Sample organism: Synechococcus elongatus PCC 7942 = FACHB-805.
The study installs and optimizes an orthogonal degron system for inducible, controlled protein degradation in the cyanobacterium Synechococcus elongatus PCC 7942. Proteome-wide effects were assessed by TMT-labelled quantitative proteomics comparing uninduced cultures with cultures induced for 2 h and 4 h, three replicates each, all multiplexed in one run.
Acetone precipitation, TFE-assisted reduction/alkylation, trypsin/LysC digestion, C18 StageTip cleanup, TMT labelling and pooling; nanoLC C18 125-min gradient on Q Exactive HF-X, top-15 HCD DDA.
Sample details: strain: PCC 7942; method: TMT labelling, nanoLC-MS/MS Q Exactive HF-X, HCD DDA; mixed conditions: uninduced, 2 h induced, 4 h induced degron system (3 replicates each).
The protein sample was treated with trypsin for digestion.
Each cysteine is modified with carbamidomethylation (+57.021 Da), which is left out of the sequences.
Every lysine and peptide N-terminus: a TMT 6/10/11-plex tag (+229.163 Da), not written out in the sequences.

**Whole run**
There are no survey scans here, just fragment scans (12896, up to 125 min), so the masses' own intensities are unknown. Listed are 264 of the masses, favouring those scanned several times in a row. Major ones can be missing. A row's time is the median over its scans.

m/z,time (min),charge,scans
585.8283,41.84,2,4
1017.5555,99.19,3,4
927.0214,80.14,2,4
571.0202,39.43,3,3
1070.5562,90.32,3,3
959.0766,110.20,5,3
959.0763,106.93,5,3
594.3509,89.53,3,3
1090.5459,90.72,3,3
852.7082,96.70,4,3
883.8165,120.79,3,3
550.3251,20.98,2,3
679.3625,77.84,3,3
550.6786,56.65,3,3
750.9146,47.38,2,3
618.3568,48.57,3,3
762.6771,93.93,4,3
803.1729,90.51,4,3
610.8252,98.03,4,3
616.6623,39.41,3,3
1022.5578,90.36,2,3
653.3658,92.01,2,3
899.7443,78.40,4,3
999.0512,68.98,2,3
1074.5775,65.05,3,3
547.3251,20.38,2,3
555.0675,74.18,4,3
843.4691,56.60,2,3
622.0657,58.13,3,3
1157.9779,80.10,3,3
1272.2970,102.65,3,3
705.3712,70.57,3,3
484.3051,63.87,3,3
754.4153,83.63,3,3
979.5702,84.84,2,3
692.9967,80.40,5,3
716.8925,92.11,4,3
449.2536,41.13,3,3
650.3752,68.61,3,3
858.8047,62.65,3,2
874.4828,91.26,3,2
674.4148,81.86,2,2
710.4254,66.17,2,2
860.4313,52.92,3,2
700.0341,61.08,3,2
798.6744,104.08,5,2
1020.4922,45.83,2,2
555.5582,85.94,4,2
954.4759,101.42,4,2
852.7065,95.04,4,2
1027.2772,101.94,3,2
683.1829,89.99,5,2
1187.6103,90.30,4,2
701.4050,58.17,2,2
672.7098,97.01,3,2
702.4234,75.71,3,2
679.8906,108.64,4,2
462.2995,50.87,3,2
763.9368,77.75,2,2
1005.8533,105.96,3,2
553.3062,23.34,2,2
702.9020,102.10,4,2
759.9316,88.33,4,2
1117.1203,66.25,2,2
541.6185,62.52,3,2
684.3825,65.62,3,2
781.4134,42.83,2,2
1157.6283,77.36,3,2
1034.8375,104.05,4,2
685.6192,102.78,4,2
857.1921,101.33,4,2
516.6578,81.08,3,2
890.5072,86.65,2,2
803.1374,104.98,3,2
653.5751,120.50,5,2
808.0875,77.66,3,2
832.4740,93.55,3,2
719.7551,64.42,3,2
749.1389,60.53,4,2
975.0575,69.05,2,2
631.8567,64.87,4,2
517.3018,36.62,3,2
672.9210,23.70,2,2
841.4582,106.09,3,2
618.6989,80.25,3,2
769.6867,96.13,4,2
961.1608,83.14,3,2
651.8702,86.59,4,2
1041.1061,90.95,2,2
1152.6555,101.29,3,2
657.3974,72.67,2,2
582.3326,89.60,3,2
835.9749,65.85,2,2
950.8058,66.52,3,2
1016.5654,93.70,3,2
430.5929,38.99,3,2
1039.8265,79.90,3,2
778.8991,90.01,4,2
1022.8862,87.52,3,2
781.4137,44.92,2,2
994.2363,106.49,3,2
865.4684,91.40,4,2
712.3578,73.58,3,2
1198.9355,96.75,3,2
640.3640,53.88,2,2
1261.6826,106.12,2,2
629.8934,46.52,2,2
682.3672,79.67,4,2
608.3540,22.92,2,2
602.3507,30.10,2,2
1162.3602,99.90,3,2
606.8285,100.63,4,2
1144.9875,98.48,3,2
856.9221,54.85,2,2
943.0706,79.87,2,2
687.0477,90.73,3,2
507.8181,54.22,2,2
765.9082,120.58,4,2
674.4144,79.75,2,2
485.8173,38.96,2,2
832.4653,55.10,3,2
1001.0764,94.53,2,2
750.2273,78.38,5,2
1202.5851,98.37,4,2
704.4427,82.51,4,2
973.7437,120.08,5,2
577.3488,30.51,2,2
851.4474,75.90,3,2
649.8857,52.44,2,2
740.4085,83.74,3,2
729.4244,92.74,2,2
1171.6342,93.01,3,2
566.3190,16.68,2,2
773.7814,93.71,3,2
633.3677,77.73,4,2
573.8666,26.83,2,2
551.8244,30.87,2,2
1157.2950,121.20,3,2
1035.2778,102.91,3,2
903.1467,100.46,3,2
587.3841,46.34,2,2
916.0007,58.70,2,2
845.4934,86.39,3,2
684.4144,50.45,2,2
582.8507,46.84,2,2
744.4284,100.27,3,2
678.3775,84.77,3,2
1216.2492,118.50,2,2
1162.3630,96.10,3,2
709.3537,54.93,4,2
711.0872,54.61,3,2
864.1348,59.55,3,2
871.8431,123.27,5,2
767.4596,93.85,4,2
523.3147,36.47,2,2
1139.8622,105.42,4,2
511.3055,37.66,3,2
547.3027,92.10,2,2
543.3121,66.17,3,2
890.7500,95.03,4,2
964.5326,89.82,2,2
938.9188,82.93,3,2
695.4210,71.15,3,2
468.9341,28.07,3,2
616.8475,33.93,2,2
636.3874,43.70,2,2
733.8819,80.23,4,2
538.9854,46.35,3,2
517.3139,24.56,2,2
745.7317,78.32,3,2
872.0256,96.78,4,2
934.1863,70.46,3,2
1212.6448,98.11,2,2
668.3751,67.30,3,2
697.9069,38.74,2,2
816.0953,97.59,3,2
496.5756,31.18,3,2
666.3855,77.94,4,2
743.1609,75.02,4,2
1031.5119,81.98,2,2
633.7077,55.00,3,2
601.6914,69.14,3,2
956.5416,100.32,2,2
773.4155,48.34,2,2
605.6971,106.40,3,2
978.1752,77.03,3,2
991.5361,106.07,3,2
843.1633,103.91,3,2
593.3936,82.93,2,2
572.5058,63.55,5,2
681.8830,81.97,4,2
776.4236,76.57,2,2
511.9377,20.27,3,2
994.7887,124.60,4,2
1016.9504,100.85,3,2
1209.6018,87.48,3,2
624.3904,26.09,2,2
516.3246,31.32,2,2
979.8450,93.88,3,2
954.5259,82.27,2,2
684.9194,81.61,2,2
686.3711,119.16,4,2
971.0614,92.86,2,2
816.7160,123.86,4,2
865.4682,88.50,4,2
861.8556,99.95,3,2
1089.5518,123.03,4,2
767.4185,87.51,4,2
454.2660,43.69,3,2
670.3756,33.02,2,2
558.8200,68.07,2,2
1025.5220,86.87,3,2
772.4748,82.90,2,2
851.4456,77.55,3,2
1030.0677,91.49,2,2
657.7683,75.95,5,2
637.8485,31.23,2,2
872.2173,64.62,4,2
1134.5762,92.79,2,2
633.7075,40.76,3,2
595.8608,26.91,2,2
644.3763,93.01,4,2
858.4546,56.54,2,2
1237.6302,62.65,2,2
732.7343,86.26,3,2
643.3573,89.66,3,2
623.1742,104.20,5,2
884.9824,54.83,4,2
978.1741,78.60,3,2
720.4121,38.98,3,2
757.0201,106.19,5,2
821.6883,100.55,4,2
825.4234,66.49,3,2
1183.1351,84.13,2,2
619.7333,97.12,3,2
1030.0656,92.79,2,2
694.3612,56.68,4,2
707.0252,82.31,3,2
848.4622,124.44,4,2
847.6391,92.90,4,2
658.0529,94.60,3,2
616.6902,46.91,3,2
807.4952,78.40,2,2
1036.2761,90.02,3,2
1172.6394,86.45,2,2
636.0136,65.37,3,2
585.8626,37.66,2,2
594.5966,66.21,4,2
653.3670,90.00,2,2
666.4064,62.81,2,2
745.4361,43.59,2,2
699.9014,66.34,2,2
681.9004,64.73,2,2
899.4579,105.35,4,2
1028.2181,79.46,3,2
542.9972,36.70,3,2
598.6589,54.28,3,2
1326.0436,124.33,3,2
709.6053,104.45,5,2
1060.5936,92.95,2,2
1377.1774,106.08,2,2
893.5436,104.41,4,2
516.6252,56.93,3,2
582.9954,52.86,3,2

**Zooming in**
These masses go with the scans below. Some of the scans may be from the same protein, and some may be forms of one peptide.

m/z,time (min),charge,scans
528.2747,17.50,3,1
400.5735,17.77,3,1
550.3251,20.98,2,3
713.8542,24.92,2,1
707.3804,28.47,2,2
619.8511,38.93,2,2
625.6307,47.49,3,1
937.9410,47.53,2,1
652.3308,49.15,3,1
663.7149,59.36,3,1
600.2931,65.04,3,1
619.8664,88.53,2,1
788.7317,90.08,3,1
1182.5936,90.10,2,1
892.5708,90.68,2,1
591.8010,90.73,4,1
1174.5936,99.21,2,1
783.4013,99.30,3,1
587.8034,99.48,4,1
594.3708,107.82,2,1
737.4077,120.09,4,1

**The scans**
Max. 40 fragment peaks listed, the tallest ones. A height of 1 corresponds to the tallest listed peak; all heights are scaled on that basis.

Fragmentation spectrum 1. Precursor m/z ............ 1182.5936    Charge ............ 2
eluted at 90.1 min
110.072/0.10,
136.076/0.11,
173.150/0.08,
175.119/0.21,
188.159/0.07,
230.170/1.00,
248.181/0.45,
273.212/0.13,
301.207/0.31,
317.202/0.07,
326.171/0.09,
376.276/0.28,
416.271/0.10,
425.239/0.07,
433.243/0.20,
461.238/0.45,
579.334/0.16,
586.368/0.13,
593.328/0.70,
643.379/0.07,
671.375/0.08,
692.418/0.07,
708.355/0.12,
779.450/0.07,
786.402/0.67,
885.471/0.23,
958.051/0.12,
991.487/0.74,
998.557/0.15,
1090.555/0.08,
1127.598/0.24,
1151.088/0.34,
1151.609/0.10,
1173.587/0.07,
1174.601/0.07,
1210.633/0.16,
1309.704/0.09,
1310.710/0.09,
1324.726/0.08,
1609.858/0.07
Peak labels:
y1+ 376.276
y3+ 593.328
y4+ 708.355
y6+ 991.487
y7+ 1090.555
b1+ 301.207
b2+ 461.238
b4+ 671.375
b5+ 786.402
b6+ 885.471
b7+ 998.557
b8+ 1127.598
b9-CH4SO+ 1210.633
b10-CH4SO+ 1309.704
a1+ 273.212
a2+ 433.243
a4+ 643.379
precursor-H2O++ 1173.587
int. PLD 326.171
int. PLDV 425.239
intact tag 230.170
b10-CH4SO+ isotope 1310.710
Match: ACPLDVLEM[Oxidation]VPWDGCK [99%]
Protein: Photosystem I iron-sulfur center (psaC, Q31QV2)

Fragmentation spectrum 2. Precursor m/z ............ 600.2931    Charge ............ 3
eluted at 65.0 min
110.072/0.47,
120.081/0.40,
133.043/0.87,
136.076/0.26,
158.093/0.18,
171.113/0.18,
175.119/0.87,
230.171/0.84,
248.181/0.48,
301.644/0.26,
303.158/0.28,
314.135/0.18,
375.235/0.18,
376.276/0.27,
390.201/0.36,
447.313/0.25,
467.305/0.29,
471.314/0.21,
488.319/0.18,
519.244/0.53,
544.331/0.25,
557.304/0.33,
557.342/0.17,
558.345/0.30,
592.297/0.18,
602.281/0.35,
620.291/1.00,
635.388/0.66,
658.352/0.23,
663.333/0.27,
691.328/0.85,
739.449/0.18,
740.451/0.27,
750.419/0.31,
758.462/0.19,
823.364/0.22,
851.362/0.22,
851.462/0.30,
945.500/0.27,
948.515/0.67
Peak labels:
y1+ 175.119
y3+ 375.235
y4+ 488.319
y5+ 635.388
y6+ 750.419
y7+ 851.462
y8+ 948.515
b1+ 390.201
b2+ 519.244
b3+ 620.291
b4+ 691.328
b5+ 851.362
y1-NH3+ 158.093
b3-H2O+ 602.281
a3+ 592.297
a4+ 663.333
a5+ 823.364
int. PTD 314.135
Imm-F 120.081
Imm-C(cam) 133.043
intact tag 230.171
Match: CETACPTDFLSIR [99%]
Protein: Photosystem I iron-sulfur center (psaC, Q31QV2)

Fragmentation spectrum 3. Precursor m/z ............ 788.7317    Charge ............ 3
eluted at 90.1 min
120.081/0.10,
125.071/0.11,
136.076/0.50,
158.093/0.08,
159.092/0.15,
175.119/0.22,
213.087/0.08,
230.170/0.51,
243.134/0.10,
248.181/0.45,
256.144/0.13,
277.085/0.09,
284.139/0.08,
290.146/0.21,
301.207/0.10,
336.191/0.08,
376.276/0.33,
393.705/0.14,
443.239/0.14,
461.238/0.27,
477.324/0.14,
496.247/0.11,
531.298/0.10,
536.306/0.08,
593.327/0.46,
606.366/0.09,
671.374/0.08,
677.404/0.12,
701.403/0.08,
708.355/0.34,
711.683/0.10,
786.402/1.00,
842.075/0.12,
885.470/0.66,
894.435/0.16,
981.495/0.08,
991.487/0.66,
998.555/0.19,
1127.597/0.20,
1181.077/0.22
The same neutral mass as scan 1, in a different charge state and at about the same time. Recurring here: scan 1's b5+, b6+, b7+, b8+, y1+, y3+, y4+ and y6+.
Peak labels:
y1+ 376.276
y2+ 536.306
y3+ 593.327
y4+ 708.355
y5+ 894.435
y6+ 991.487
y6++ 496.247
b1+ 301.207
b2+ 461.238
b4+ 671.374
b5+ 786.402
b6+ 885.470
b7+ 998.555
b8+ 1127.597
int. LE 243.134
int. PW-CO 256.144
int. EM[Oxidation] 277.085
int. PW 284.139
Imm-W 159.092
intact tag 230.170
Match: ACPLDVLEM[Oxidation]VPWDGCK [99%]
Protein: Photosystem I iron-sulfur center (psaC, Q31QV2)

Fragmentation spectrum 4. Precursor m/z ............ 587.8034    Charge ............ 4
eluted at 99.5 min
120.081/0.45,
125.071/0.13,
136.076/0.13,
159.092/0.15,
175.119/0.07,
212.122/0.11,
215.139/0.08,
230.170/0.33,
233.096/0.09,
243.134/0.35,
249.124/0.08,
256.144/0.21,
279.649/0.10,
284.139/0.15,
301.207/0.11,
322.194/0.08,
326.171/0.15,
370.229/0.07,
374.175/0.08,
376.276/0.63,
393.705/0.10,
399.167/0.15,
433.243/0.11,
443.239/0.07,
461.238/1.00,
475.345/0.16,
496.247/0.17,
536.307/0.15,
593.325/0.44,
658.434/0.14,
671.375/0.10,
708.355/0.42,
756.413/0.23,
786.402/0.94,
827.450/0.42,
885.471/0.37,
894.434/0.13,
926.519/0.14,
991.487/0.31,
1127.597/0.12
Against scan 1, this peptide measures about 15.99 Da lighter. The peaks in common include that scan's b4+, b5+, b6+, b8+, y1+, y3+, y4+ and y6+.
Peak labels:
y1+ 376.276
y2+ 536.307
y3+ 593.325
y4+ 708.355
y5+ 894.434
y6+ 991.487
y6++ 496.247
b1+ 301.207
b2+ 461.238
b4+ 671.375
b5+ 786.402
b6+ 885.471
b8+ 1127.597
a2+ 433.243
int. LE-CO 215.139
int. LE 243.134
int. PW-CO 256.144
int. PW 284.139
int. PLD 326.171
int. LEM 374.175
int. PWD 399.167
Imm-W 159.092
intact tag 230.170
Match: ACPLDVLEMVPWDGCK [99%]
Protein: Photosystem I iron-sulfur center (psaC, Q31QV2)

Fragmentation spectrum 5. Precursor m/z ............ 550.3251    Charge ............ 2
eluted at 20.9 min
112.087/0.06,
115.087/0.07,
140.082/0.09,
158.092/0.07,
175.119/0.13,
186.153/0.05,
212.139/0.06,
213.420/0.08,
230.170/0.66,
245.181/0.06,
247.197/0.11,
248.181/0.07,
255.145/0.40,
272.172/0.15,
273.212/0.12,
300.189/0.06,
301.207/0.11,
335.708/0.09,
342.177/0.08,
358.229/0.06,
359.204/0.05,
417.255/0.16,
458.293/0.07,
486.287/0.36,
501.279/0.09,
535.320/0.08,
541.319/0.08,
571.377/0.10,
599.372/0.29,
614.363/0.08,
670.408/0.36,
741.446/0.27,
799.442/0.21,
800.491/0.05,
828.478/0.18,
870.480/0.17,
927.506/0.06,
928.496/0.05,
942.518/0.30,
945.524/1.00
Peak labels:
y1+ 175.119
y2+ 272.172
y3+ 359.204
y5+ 501.279
y6+ 614.363
y8+ 799.442
b1+ 301.207
b2+ 358.229
b3+ 486.287
b4+ 599.372
b5+ 670.408
b6+ 741.446
b7+ 828.478
y1-NH3+ 158.092
y2-NH3+ 255.145
y3-NH3+ 342.177
a1+ 273.212
a3+ 458.293
a4+ 571.377
precursor-H2O++ 541.319
Imm-R-NH3 112.087
intact tag 230.170
Match: AGQIAASPR [99%]
Protein: Photosystem I iron-sulfur center (psaC, Q31QV2)

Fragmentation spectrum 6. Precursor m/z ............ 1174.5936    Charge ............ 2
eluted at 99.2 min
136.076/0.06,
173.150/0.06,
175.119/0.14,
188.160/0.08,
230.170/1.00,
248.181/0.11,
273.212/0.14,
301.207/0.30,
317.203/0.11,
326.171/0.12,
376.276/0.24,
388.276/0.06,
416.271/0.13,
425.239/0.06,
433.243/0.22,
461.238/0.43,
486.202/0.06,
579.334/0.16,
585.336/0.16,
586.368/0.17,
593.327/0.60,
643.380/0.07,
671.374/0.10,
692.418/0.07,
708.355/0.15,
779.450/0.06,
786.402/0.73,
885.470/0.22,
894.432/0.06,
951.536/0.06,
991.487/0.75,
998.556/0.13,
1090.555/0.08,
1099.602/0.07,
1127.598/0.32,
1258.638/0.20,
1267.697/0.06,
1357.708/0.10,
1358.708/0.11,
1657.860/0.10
The same neutral mass as scan 4, in a different charge state and at about the same time. The peaks in common include that scan's b5+, b6+, b8+, y1+, y3+, y4+, y5+ and y6+.
Peak labels:
y1+ 376.276
y3+ 593.327
y4+ 708.355
y5+ 894.432
y6+ 991.487
y7+ 1090.555
b1+ 301.207
b2+ 461.238
b4+ 671.374
b5+ 786.402
b6+ 885.470
b7+ 998.556
b8+ 1127.598
b9+ 1258.638
b10+ 1357.708
a1+ 273.212
a2+ 433.243
a4+ 643.380
a8+ 1099.602
int. PLD 326.171
int. PLDV 425.239
int. CPLD 486.202
intact tag 230.170
b10+ isotope 1358.708
Match: ACPLDVLEMVPWDGCK [99%]
Protein: Photosystem I iron-sulfur center (psaC, Q31QV2)

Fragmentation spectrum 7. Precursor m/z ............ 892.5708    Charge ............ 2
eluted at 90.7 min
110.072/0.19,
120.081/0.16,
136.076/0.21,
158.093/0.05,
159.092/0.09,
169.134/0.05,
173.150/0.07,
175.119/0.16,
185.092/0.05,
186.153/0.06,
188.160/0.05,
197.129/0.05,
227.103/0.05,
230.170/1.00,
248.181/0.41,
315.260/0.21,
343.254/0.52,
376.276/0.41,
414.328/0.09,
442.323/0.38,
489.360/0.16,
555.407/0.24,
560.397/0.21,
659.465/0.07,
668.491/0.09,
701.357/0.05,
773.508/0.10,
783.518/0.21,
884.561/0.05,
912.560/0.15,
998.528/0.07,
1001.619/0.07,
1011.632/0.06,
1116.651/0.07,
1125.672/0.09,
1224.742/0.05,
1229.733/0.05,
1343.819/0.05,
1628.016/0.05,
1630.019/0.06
Peak labels:
y1+ 376.276
y2+ 489.360
y3+ 560.397
y4+ 659.465
y5+ 773.508
y7+ 1001.619
y8+ 1116.651
y9+ 1229.733
b1+ 343.254
b2+ 442.323
b3+ 555.407
b4+ 668.491
b5+ 783.518
b6+ 912.560
b7+ 1011.632
b8+ 1125.672
b9+ 1224.742
a1+ 315.260
a2+ 414.328
a6+ 884.561
intact tag 230.170
Match: LVLLDEVNVALK [99%]
Protein: Cob(I)yrinic acid a,c-diamide adenosyltransferase (Synpcc7942_0957, Q31PN2)

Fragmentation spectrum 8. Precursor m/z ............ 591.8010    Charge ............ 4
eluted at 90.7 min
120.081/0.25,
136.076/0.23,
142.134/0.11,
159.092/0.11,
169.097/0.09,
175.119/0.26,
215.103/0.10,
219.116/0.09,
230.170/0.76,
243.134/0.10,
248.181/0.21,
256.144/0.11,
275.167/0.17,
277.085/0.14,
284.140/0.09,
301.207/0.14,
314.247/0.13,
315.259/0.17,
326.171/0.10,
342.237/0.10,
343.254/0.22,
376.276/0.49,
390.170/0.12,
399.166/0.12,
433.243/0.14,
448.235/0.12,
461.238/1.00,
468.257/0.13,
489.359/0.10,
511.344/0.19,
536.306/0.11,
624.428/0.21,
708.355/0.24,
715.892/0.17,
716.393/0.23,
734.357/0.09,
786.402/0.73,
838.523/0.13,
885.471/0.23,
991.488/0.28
The same neutral mass as scan 3, at another charge. Recurring here: scan 3's b1+, b2+, b5+, b6+, y1+, y2+, y4+ and y6+.
Peak labels:
y1+ 376.276
y2+ 536.306
y4+ 708.355
y6+ 991.488
b1+ 301.207
b2+ 461.238
b5+ 786.402
b6+ 885.471
a2+ 433.243
int. DV 215.103
int. LE 243.134
int. PW-CO 256.144
int. EM[Oxidation] 277.085
int. PW 284.140
int. PLD 326.171
int. LEM[Oxidation] 390.170
int. PWD 399.166
Imm-W 159.092
intact tag 230.170
Match: ACPLDVLEM[Oxidation]VPWDGCK [99%]
Protein: Photosystem I iron-sulfur center (psaC, Q31QV2)

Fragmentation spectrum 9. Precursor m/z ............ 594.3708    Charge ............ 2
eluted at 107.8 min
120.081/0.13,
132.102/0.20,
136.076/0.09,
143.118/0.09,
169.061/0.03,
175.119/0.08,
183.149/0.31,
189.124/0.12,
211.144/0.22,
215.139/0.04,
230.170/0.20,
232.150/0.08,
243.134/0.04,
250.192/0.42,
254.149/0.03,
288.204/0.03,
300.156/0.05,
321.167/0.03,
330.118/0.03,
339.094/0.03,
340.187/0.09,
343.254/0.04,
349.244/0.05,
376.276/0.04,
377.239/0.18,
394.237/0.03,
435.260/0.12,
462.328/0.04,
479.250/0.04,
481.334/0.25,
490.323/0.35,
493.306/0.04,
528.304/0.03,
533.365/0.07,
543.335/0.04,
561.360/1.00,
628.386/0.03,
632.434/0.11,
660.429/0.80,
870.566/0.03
Peak labels:
y1+ 132.102
y2+ 189.124
y5+ 528.304
b1+ 377.239
b2+ 490.323
b3+ 561.360
b4+ 660.429
b6+ 870.566
y3-H2O+ 300.156
a1+ 349.244
a2+ 462.328
a3+ 533.365
a4+ 632.434
int. PL-CO 183.149
int. PL 211.144
int. LE-CO 215.139
int. LE 243.134
int. PLE 340.187
Imm-F 120.081
intact tag 230.170
Match: FLAVPLEGL [90%]
Protein: Photosystem I assembly protein Ycf4 (ycf4, Q31QI3)

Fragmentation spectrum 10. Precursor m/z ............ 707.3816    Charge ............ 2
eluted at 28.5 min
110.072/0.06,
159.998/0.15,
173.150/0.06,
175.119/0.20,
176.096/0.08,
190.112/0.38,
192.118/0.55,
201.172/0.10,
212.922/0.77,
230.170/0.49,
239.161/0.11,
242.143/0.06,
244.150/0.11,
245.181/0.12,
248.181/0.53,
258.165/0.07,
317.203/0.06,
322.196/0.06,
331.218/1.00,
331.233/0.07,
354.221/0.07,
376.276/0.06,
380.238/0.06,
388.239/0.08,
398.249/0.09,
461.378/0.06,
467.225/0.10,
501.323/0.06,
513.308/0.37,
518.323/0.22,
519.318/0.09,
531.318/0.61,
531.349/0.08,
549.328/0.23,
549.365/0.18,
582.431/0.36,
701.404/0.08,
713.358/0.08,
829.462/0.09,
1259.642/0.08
Peak labels:
y1+ 175.119
y7+ 713.358
b1+ 317.203
b2+ 388.239
b3+ 501.323
b5+ 701.404
b7+ 829.462
y4-NH3+ 467.225
intact tag 230.170
Match: SAIAEAGTPPDR [90%]
Protein: Uncharacterized protein SED0024 (SED0024, Q79PG5)

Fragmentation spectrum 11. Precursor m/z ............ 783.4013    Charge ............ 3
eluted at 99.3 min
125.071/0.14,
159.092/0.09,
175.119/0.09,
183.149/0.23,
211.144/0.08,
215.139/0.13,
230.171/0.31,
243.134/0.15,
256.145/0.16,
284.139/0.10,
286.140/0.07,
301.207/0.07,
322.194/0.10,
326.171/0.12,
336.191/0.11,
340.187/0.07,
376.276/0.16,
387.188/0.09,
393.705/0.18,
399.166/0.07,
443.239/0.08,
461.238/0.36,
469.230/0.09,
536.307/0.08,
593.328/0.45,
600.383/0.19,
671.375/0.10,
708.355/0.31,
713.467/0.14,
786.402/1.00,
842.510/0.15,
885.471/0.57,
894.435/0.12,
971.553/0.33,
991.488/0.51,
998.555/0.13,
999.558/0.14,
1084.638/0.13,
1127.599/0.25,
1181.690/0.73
The same neutral mass as scan 4, at another charge and at about the same time. The peaks in common include that scan's b6+, b8+, y1+, y2+, y3+, y4+, y5+ and y6+.
Peak labels:
y1+ 376.276
y2+ 536.307
y3+ 593.328
y4+ 708.355
y5+ 894.435
y6+ 991.488
b1+ 301.207
b2+ 461.238
b4+ 671.375
b5+ 786.402
b6+ 885.471
b7+ 998.555
b8+ 1127.599
int. PL-CO 183.149
int. PL 211.144
int. LE-CO 215.139
int. LE 243.134
int. PW-CO 256.145
int. PW 284.139
int. PLD 326.171
int. PWD 399.166
Imm-W 159.092
intact tag 230.171
b7+ isotope 999.558
Match: ACPLDVLEMVPWDGCK [99%]
Protein: Photosystem I iron-sulfur center (psaC, Q31QV2)

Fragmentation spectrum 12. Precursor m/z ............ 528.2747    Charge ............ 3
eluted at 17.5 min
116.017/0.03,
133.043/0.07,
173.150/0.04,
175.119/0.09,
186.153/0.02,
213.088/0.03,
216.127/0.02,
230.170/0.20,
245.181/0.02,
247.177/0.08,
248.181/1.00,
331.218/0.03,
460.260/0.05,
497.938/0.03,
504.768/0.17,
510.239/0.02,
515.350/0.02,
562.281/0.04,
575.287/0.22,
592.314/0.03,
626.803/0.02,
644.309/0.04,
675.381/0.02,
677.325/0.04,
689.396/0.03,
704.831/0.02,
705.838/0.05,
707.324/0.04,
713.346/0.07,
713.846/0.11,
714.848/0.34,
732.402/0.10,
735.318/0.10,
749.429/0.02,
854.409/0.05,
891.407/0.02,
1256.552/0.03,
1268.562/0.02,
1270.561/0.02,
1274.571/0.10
Peak labels:
y1+ 175.119
y4+ 749.429
y6++ 504.768
y7++ 562.281
y8++ 626.803
b1+ 331.218
b2+ 460.260
b3+ 575.287
b4+ 735.318
b6+ 891.407
y2-NH3+ 515.350
y3-NH3+ 675.381
y4-NH3+ 732.402
a4+ 707.324
Imm-C(cam) 133.043
intact tag 230.170
Match: TEDCVGCKR [99%]
Protein: Photosystem I iron-sulfur center (psaC, Q31QV2)

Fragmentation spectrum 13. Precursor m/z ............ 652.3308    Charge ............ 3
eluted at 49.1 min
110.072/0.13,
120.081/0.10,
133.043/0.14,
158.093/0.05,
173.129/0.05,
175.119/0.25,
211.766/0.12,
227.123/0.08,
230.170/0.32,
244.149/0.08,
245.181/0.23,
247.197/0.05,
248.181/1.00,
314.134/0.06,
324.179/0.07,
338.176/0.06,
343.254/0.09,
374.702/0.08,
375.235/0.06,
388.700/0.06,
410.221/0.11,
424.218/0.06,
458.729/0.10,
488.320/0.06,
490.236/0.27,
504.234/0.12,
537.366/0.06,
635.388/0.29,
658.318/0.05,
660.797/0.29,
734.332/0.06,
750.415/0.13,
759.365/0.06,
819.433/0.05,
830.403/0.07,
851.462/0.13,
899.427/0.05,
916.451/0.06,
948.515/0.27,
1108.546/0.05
Compared with scan 2, the neutral mass is about 156.11 Da heavier. The peaks in common include that scan's y1+, y3+, y4+, y5+, y6+, y7+ and y8+.
Peak labels:
y1+ 175.119
y3+ 375.235
y4+ 488.320
y5+ 635.388
y6+ 750.415
y7+ 851.462
y8+ 948.515
y9+ 1108.546
b3++ 338.176
b4++ 388.700
b5++ 424.218
b6++ 504.234
b9++ 660.797
b10++ 734.332
y1-NH3+ 158.093
b3-NH3+ 658.318
b4-NH3+ 759.365
b5-NH3+ 830.403
int. PTD 314.134
Imm-F 120.081
Imm-C(cam) 133.043
intact tag 230.170
Match: RCETACPTDFLSIR [99%]
Protein: Photosystem I iron-sulfur center (psaC, Q31QV2)

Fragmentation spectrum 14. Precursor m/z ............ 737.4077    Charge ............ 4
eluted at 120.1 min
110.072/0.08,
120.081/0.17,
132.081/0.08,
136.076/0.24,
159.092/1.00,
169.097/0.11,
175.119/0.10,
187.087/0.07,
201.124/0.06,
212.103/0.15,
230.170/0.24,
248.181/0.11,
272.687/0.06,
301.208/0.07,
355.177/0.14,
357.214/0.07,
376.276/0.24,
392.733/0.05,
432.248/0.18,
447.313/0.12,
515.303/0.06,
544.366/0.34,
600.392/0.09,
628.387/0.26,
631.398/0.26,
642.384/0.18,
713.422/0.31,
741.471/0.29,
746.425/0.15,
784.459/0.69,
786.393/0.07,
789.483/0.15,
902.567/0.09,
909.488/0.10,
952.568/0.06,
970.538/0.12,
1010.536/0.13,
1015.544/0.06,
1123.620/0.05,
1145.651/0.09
Peak labels:
y1+ 376.276
y2+ 447.313
y3+ 544.366
y3++ 272.687
y4+ 631.398
y5+ 746.425
y6+ 909.488
y7+ 1010.536
y8+ 1123.620
b1+ 301.208
b2+ 432.248
b4+ 642.384
b5+ 713.422
b6+ 784.459
b7+ 970.538
int. PA 169.097
int. LS 201.124
int. PAW 355.177
Imm-Y 136.076
Imm-W 159.092
intact tag 230.170
Match: AMPIAAWLSGLEPAWLTYDSPAK [90%]
Protein: Uncharacterized protein SED0024 (SED0024, Q79PG5)
Apparently also in the isolation window: IDGLIPNLNEITTLVSLR/3 at m/z 737.44, with y1+ 175.119, b3+ 515.303, b4+ 628.387, b5+ 741.471, y7+ 789.483, y8+ 902.567, b7+ 952.568, y10+ 1145.651

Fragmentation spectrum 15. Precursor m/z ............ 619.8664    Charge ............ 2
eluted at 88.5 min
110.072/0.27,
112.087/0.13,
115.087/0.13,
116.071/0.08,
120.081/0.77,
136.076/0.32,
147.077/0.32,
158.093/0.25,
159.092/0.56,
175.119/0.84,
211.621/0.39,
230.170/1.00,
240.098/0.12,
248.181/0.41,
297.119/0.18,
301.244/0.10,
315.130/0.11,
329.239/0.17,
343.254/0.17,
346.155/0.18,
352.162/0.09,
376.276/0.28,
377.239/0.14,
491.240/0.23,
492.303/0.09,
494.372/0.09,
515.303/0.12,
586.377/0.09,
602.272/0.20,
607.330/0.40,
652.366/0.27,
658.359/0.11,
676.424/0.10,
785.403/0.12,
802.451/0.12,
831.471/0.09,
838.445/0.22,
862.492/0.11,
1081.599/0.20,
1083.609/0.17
Peak labels:
y1+ 175.119
y7+ 862.492
b1+ 377.239
b4+ 652.366
b5+ 838.445
y1-NH3+ 158.093
Imm-R-NH3 112.087
Imm-F 120.081
Imm-W 159.092
intact tag 230.170
Match: FAGFWLLR [99%]
Protein: Uncharacterized protein SED0024 (SED0024, Q79PG5)

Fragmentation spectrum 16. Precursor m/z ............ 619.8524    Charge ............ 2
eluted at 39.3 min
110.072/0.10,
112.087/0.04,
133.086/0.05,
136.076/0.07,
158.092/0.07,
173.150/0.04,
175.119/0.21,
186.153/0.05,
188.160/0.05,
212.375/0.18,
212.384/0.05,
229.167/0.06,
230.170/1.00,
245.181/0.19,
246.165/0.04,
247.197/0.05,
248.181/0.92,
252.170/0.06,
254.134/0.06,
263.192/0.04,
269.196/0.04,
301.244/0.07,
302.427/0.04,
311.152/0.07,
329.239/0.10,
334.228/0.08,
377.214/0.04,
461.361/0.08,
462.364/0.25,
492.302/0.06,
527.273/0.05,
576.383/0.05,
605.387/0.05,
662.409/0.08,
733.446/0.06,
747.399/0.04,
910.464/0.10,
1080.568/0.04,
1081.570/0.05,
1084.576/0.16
Peak labels:
y1+ 175.119
y3+ 377.214
y7+ 747.399
y8+ 910.464
b1+ 329.239
b2+ 492.302
b3+ 605.387
b4+ 662.409
b5+ 733.446
y1-NH3+ 158.092
a1+ 301.244
Imm-R-NH3 112.087
Imm-Y 136.076
intact tag 230.170
Match: VYLGAETTR [99%]
Protein: Photosystem I iron-sulfur center (psaC, Q31QV2)

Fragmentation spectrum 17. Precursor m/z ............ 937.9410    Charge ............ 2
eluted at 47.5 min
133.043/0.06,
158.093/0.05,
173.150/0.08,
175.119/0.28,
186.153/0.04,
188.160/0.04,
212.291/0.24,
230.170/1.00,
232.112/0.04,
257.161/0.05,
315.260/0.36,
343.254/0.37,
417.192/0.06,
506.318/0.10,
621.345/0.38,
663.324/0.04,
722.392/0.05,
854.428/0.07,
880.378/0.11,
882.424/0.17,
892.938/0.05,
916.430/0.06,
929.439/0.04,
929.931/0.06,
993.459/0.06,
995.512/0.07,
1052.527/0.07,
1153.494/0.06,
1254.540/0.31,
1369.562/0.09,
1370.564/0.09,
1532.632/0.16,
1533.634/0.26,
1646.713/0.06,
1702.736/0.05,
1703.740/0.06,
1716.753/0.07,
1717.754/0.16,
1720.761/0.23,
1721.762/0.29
Peak labels:
y1+ 175.119
y5+ 663.324
y7+ 880.378
y8+ 993.459
y9+ 1153.494
y10+ 1254.540
y11+ 1369.562
y12+ 1532.632
b1+ 343.254
b2+ 506.318
b3+ 621.345
b4+ 722.392
b5+ 882.424
b6+ 995.512
b7+ 1052.527
y1-NH3+ 158.093
y2-NH3+ 257.161
y3-NH3+ 417.192
a1+ 315.260
a5+ 854.428
Imm-C(cam) 133.043
intact tag 230.170
y11+ isotope 1370.564
y12+ isotope 1533.634
Match: IYDTCIGCTQCVR [99%]
Protein: Photosystem I iron-sulfur center (psaC, Q31QV2)

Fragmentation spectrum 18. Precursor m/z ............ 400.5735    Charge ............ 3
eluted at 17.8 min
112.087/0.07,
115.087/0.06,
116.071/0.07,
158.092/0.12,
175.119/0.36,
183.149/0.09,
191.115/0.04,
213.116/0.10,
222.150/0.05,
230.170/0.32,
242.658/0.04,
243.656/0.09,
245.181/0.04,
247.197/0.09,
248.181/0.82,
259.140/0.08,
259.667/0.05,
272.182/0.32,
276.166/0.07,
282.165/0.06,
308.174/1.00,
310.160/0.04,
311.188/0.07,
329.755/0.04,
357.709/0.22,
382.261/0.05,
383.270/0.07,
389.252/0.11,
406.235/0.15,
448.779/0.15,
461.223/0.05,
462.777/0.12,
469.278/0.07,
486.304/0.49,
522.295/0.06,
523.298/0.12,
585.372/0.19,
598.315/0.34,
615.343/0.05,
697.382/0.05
Peak labels:
y1+ 175.119
y2+ 276.166
y3+ 389.252
y4+ 486.304
y4++ 243.656
y5+ 585.372
b2++ 222.150
b4+ 615.343
b4++ 308.174
b5++ 357.709
b6++ 406.235
b7++ 462.777
y1-NH3+ 158.092
y2-NH3+ 259.140
y4-NH3+ 469.278
b4-NH3+ 598.315
b5-NH3+ 697.382
Imm-R-NH3 112.087
intact tag 230.170
Match: GRGDVPLTR [99%]
Protein: Photosystem I assembly protein Ycf4 (ycf4, Q31QI3)

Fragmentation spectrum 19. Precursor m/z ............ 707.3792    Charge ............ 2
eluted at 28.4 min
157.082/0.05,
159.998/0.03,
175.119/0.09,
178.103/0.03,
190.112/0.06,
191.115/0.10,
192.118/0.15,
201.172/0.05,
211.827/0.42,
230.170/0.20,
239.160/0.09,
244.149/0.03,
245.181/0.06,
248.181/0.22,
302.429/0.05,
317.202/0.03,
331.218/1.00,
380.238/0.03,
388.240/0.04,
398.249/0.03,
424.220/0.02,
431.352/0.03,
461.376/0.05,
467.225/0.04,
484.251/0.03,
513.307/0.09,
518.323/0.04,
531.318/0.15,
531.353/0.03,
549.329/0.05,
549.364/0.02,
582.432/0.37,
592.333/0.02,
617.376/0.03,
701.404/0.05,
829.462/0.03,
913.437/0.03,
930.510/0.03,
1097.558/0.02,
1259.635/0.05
The same precursor as scan 10 and at about the same time. Recurring here: that scan's b1+, b2+, b5+, b7+ and y1+.
Peak labels:
y1+ 175.119
y4+ 484.251
y9+ 913.437
y11+ 1097.558
b1+ 317.202
b2+ 388.240
b5+ 701.404
b7+ 829.462
b8+ 930.510
y4-NH3+ 467.225
intact tag 230.170
Match: SAIAEAGTPPDR [90%]
Protein: Uncharacterized protein SED0024 (SED0024, Q79PG5)

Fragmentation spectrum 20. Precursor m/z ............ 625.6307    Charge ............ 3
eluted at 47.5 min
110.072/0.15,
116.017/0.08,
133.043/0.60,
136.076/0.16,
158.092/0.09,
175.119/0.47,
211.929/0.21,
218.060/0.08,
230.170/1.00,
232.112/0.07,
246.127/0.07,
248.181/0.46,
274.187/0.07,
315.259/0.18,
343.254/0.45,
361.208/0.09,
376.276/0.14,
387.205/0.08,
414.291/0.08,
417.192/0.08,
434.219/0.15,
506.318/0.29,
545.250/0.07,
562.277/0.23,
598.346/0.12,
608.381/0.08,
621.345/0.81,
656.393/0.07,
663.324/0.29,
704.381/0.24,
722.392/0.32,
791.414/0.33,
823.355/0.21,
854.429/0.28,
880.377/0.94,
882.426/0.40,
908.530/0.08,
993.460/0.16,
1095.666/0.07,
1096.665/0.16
The same neutral mass as scan 17, at another charge and at about the same time. Recurring here: scan 17's b2+, b3+, b4+, b5+, y1+, y5+, y7+ and y8+.
Peak labels:
y1+ 175.119
y2+ 274.187
y3+ 434.219
y4+ 562.277
y5+ 663.324
y6+ 823.355
y7+ 880.377
y8+ 993.460
b1+ 343.254
b2+ 506.318
b3+ 621.345
b4+ 722.392
b5+ 882.426
y1-NH3+ 158.092
y3-NH3+ 417.192
y4-NH3+ 545.250
b4-H2O+ 704.381
a1+ 315.259
a5+ 854.429
int. GC 218.060
Imm-C(cam) 133.043
Imm-Y 136.076
intact tag 230.170
Match: IYDTCIGCTQCVR [99%]
Protein: Photosystem I iron-sulfur center (psaC, Q31QV2)

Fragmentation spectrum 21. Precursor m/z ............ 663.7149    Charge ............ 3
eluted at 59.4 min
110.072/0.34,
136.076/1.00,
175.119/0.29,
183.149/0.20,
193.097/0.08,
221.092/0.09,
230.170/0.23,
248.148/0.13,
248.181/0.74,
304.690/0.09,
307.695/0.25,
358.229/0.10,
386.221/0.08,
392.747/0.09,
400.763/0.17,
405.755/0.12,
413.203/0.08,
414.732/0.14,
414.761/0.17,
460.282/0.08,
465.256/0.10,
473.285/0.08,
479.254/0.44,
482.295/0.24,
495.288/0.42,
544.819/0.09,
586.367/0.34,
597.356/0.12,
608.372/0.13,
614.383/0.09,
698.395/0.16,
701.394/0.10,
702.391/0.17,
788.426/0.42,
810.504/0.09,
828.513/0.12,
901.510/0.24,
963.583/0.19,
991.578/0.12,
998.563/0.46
Peak labels:
y1+ 175.119
y4+ 473.285
y5+ 586.367
y6+ 701.394
y7+ 788.426
y8+ 901.510
y9+ 998.563
b3+ 614.383
b3++ 307.695
b5+ 828.513
b5++ 414.761
b6+ 991.578
b7++ 544.819
b10++ 702.391
b3-NH3+ 597.356
b5-H2O+ 810.504
b5-H2O++ 405.755
a6+ 963.583
int. PLSD 413.203
Imm-Y 136.076
intact tag 230.170
Match: RVEITYPLSDIQAVR [99%]
Protein: Photosystem I assembly protein Ycf4 (ycf4, Q31QI3)

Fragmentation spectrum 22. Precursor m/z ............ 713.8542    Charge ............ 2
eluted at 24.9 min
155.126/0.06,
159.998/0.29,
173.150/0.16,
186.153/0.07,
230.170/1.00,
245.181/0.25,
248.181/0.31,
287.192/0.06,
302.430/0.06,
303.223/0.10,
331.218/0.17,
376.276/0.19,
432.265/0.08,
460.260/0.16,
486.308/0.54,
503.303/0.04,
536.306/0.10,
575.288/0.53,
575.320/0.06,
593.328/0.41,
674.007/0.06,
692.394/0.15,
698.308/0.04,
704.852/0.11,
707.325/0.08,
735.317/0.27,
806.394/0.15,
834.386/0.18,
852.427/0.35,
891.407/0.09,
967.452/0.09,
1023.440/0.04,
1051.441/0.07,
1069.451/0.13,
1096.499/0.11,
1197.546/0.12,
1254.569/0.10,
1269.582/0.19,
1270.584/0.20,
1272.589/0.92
Against scan 12, this peptide measures about 156.11 Da lighter. Recurring here: scan 12's b1+, b2+, b3+, b4+ and b6+. Moved by the same mass: that scan's y4+ to 593.328 (y3+ here).
Peak labels:
y1+ 376.276
y2+ 536.306
y3+ 593.328
y4+ 692.394
y5+ 852.427
y6+ 967.452
y7+ 1096.499
b1+ 331.218
b2+ 460.260
b3+ 575.288
b4+ 735.317
b5+ 834.386
b6+ 891.407
b7+ 1051.441
y3-H2O+ 575.320
a1+ 303.223
a2+ 432.265
a4+ 707.325
a5+ 806.394
a7+ 1023.440
precursor-H2O++ 704.852
intact tag 230.170
Match: TEDCVGCK [99%]
Protein: Photosystem I iron-sulfur center (psaC, Q31QV2)

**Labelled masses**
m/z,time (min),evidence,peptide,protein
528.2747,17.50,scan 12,TEDCVGCKR,psaC
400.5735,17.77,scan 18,GRGDVPLTR,ycf4
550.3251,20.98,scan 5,AGQIAASPR,psaC
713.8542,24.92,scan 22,TEDCVGCK,psaC
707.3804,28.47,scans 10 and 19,SAIAEAGTPPDR,Uncharacterized protein SED0024 (Q79PG5)
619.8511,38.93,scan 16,VYLGAETTR,psaC
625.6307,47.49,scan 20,IYDTCIGCTQCVR,psaC
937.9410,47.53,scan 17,IYDTCIGCTQCVR,psaC
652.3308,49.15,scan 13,RCETACPTDFLSIR,psaC
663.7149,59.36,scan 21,RVEITYPLSDIQAVR,ycf4
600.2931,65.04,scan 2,CETACPTDFLSIR,psaC
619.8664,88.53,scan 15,FAGFWLLR,Uncharacterized protein SED0024 (Q79PG5)
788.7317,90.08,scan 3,ACPLDVLEM[Oxidation]VPWDGCK,psaC
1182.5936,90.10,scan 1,ACPLDVLEM[Oxidation]VPWDGCK,psaC
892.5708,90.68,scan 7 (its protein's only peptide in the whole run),LVLLDEVNVALK,"Cob(I)yrinic acid a,c-diamide adenosyltransferase (Q31PN2) (rests on one peptide)"
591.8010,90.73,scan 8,ACPLDVLEM[Oxidation]VPWDGCK,psaC
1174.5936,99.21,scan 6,ACPLDVLEMVPWDGCK,psaC
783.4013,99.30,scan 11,ACPLDVLEMVPWDGCK,psaC
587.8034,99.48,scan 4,ACPLDVLEMVPWDGCK,psaC
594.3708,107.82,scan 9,FLAVPLEGL,ycf4
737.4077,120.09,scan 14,AMPIAAWLSGLEPAWLTYDSPAK,Uncharacterized protein SED0024 (Q79PG5)

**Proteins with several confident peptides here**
- Scans 1, 2, 3, 4, 5, 6, 8, 11, 12, 13, 16, 17, 20 and 22: 8 peptides of Photosystem I iron-sulfur center (psaC, Q31QV2). These scans cover residues 7-75 of its 81 residues.
- Scans 9, 18 and 21: 3 peptides of Photosystem I assembly protein Ycf4 (ycf4, Q31QI3). These scans cover residues 119-133, 152-160 and 180-188 of its 188 residues.
- Scans 10, 14, 15 and 19: 3 peptides of Uncharacterized protein SED0024 (SED0024, Q79PG5). These scans cover residues 63-74, 198-220 and 273-280 of its 285 residues.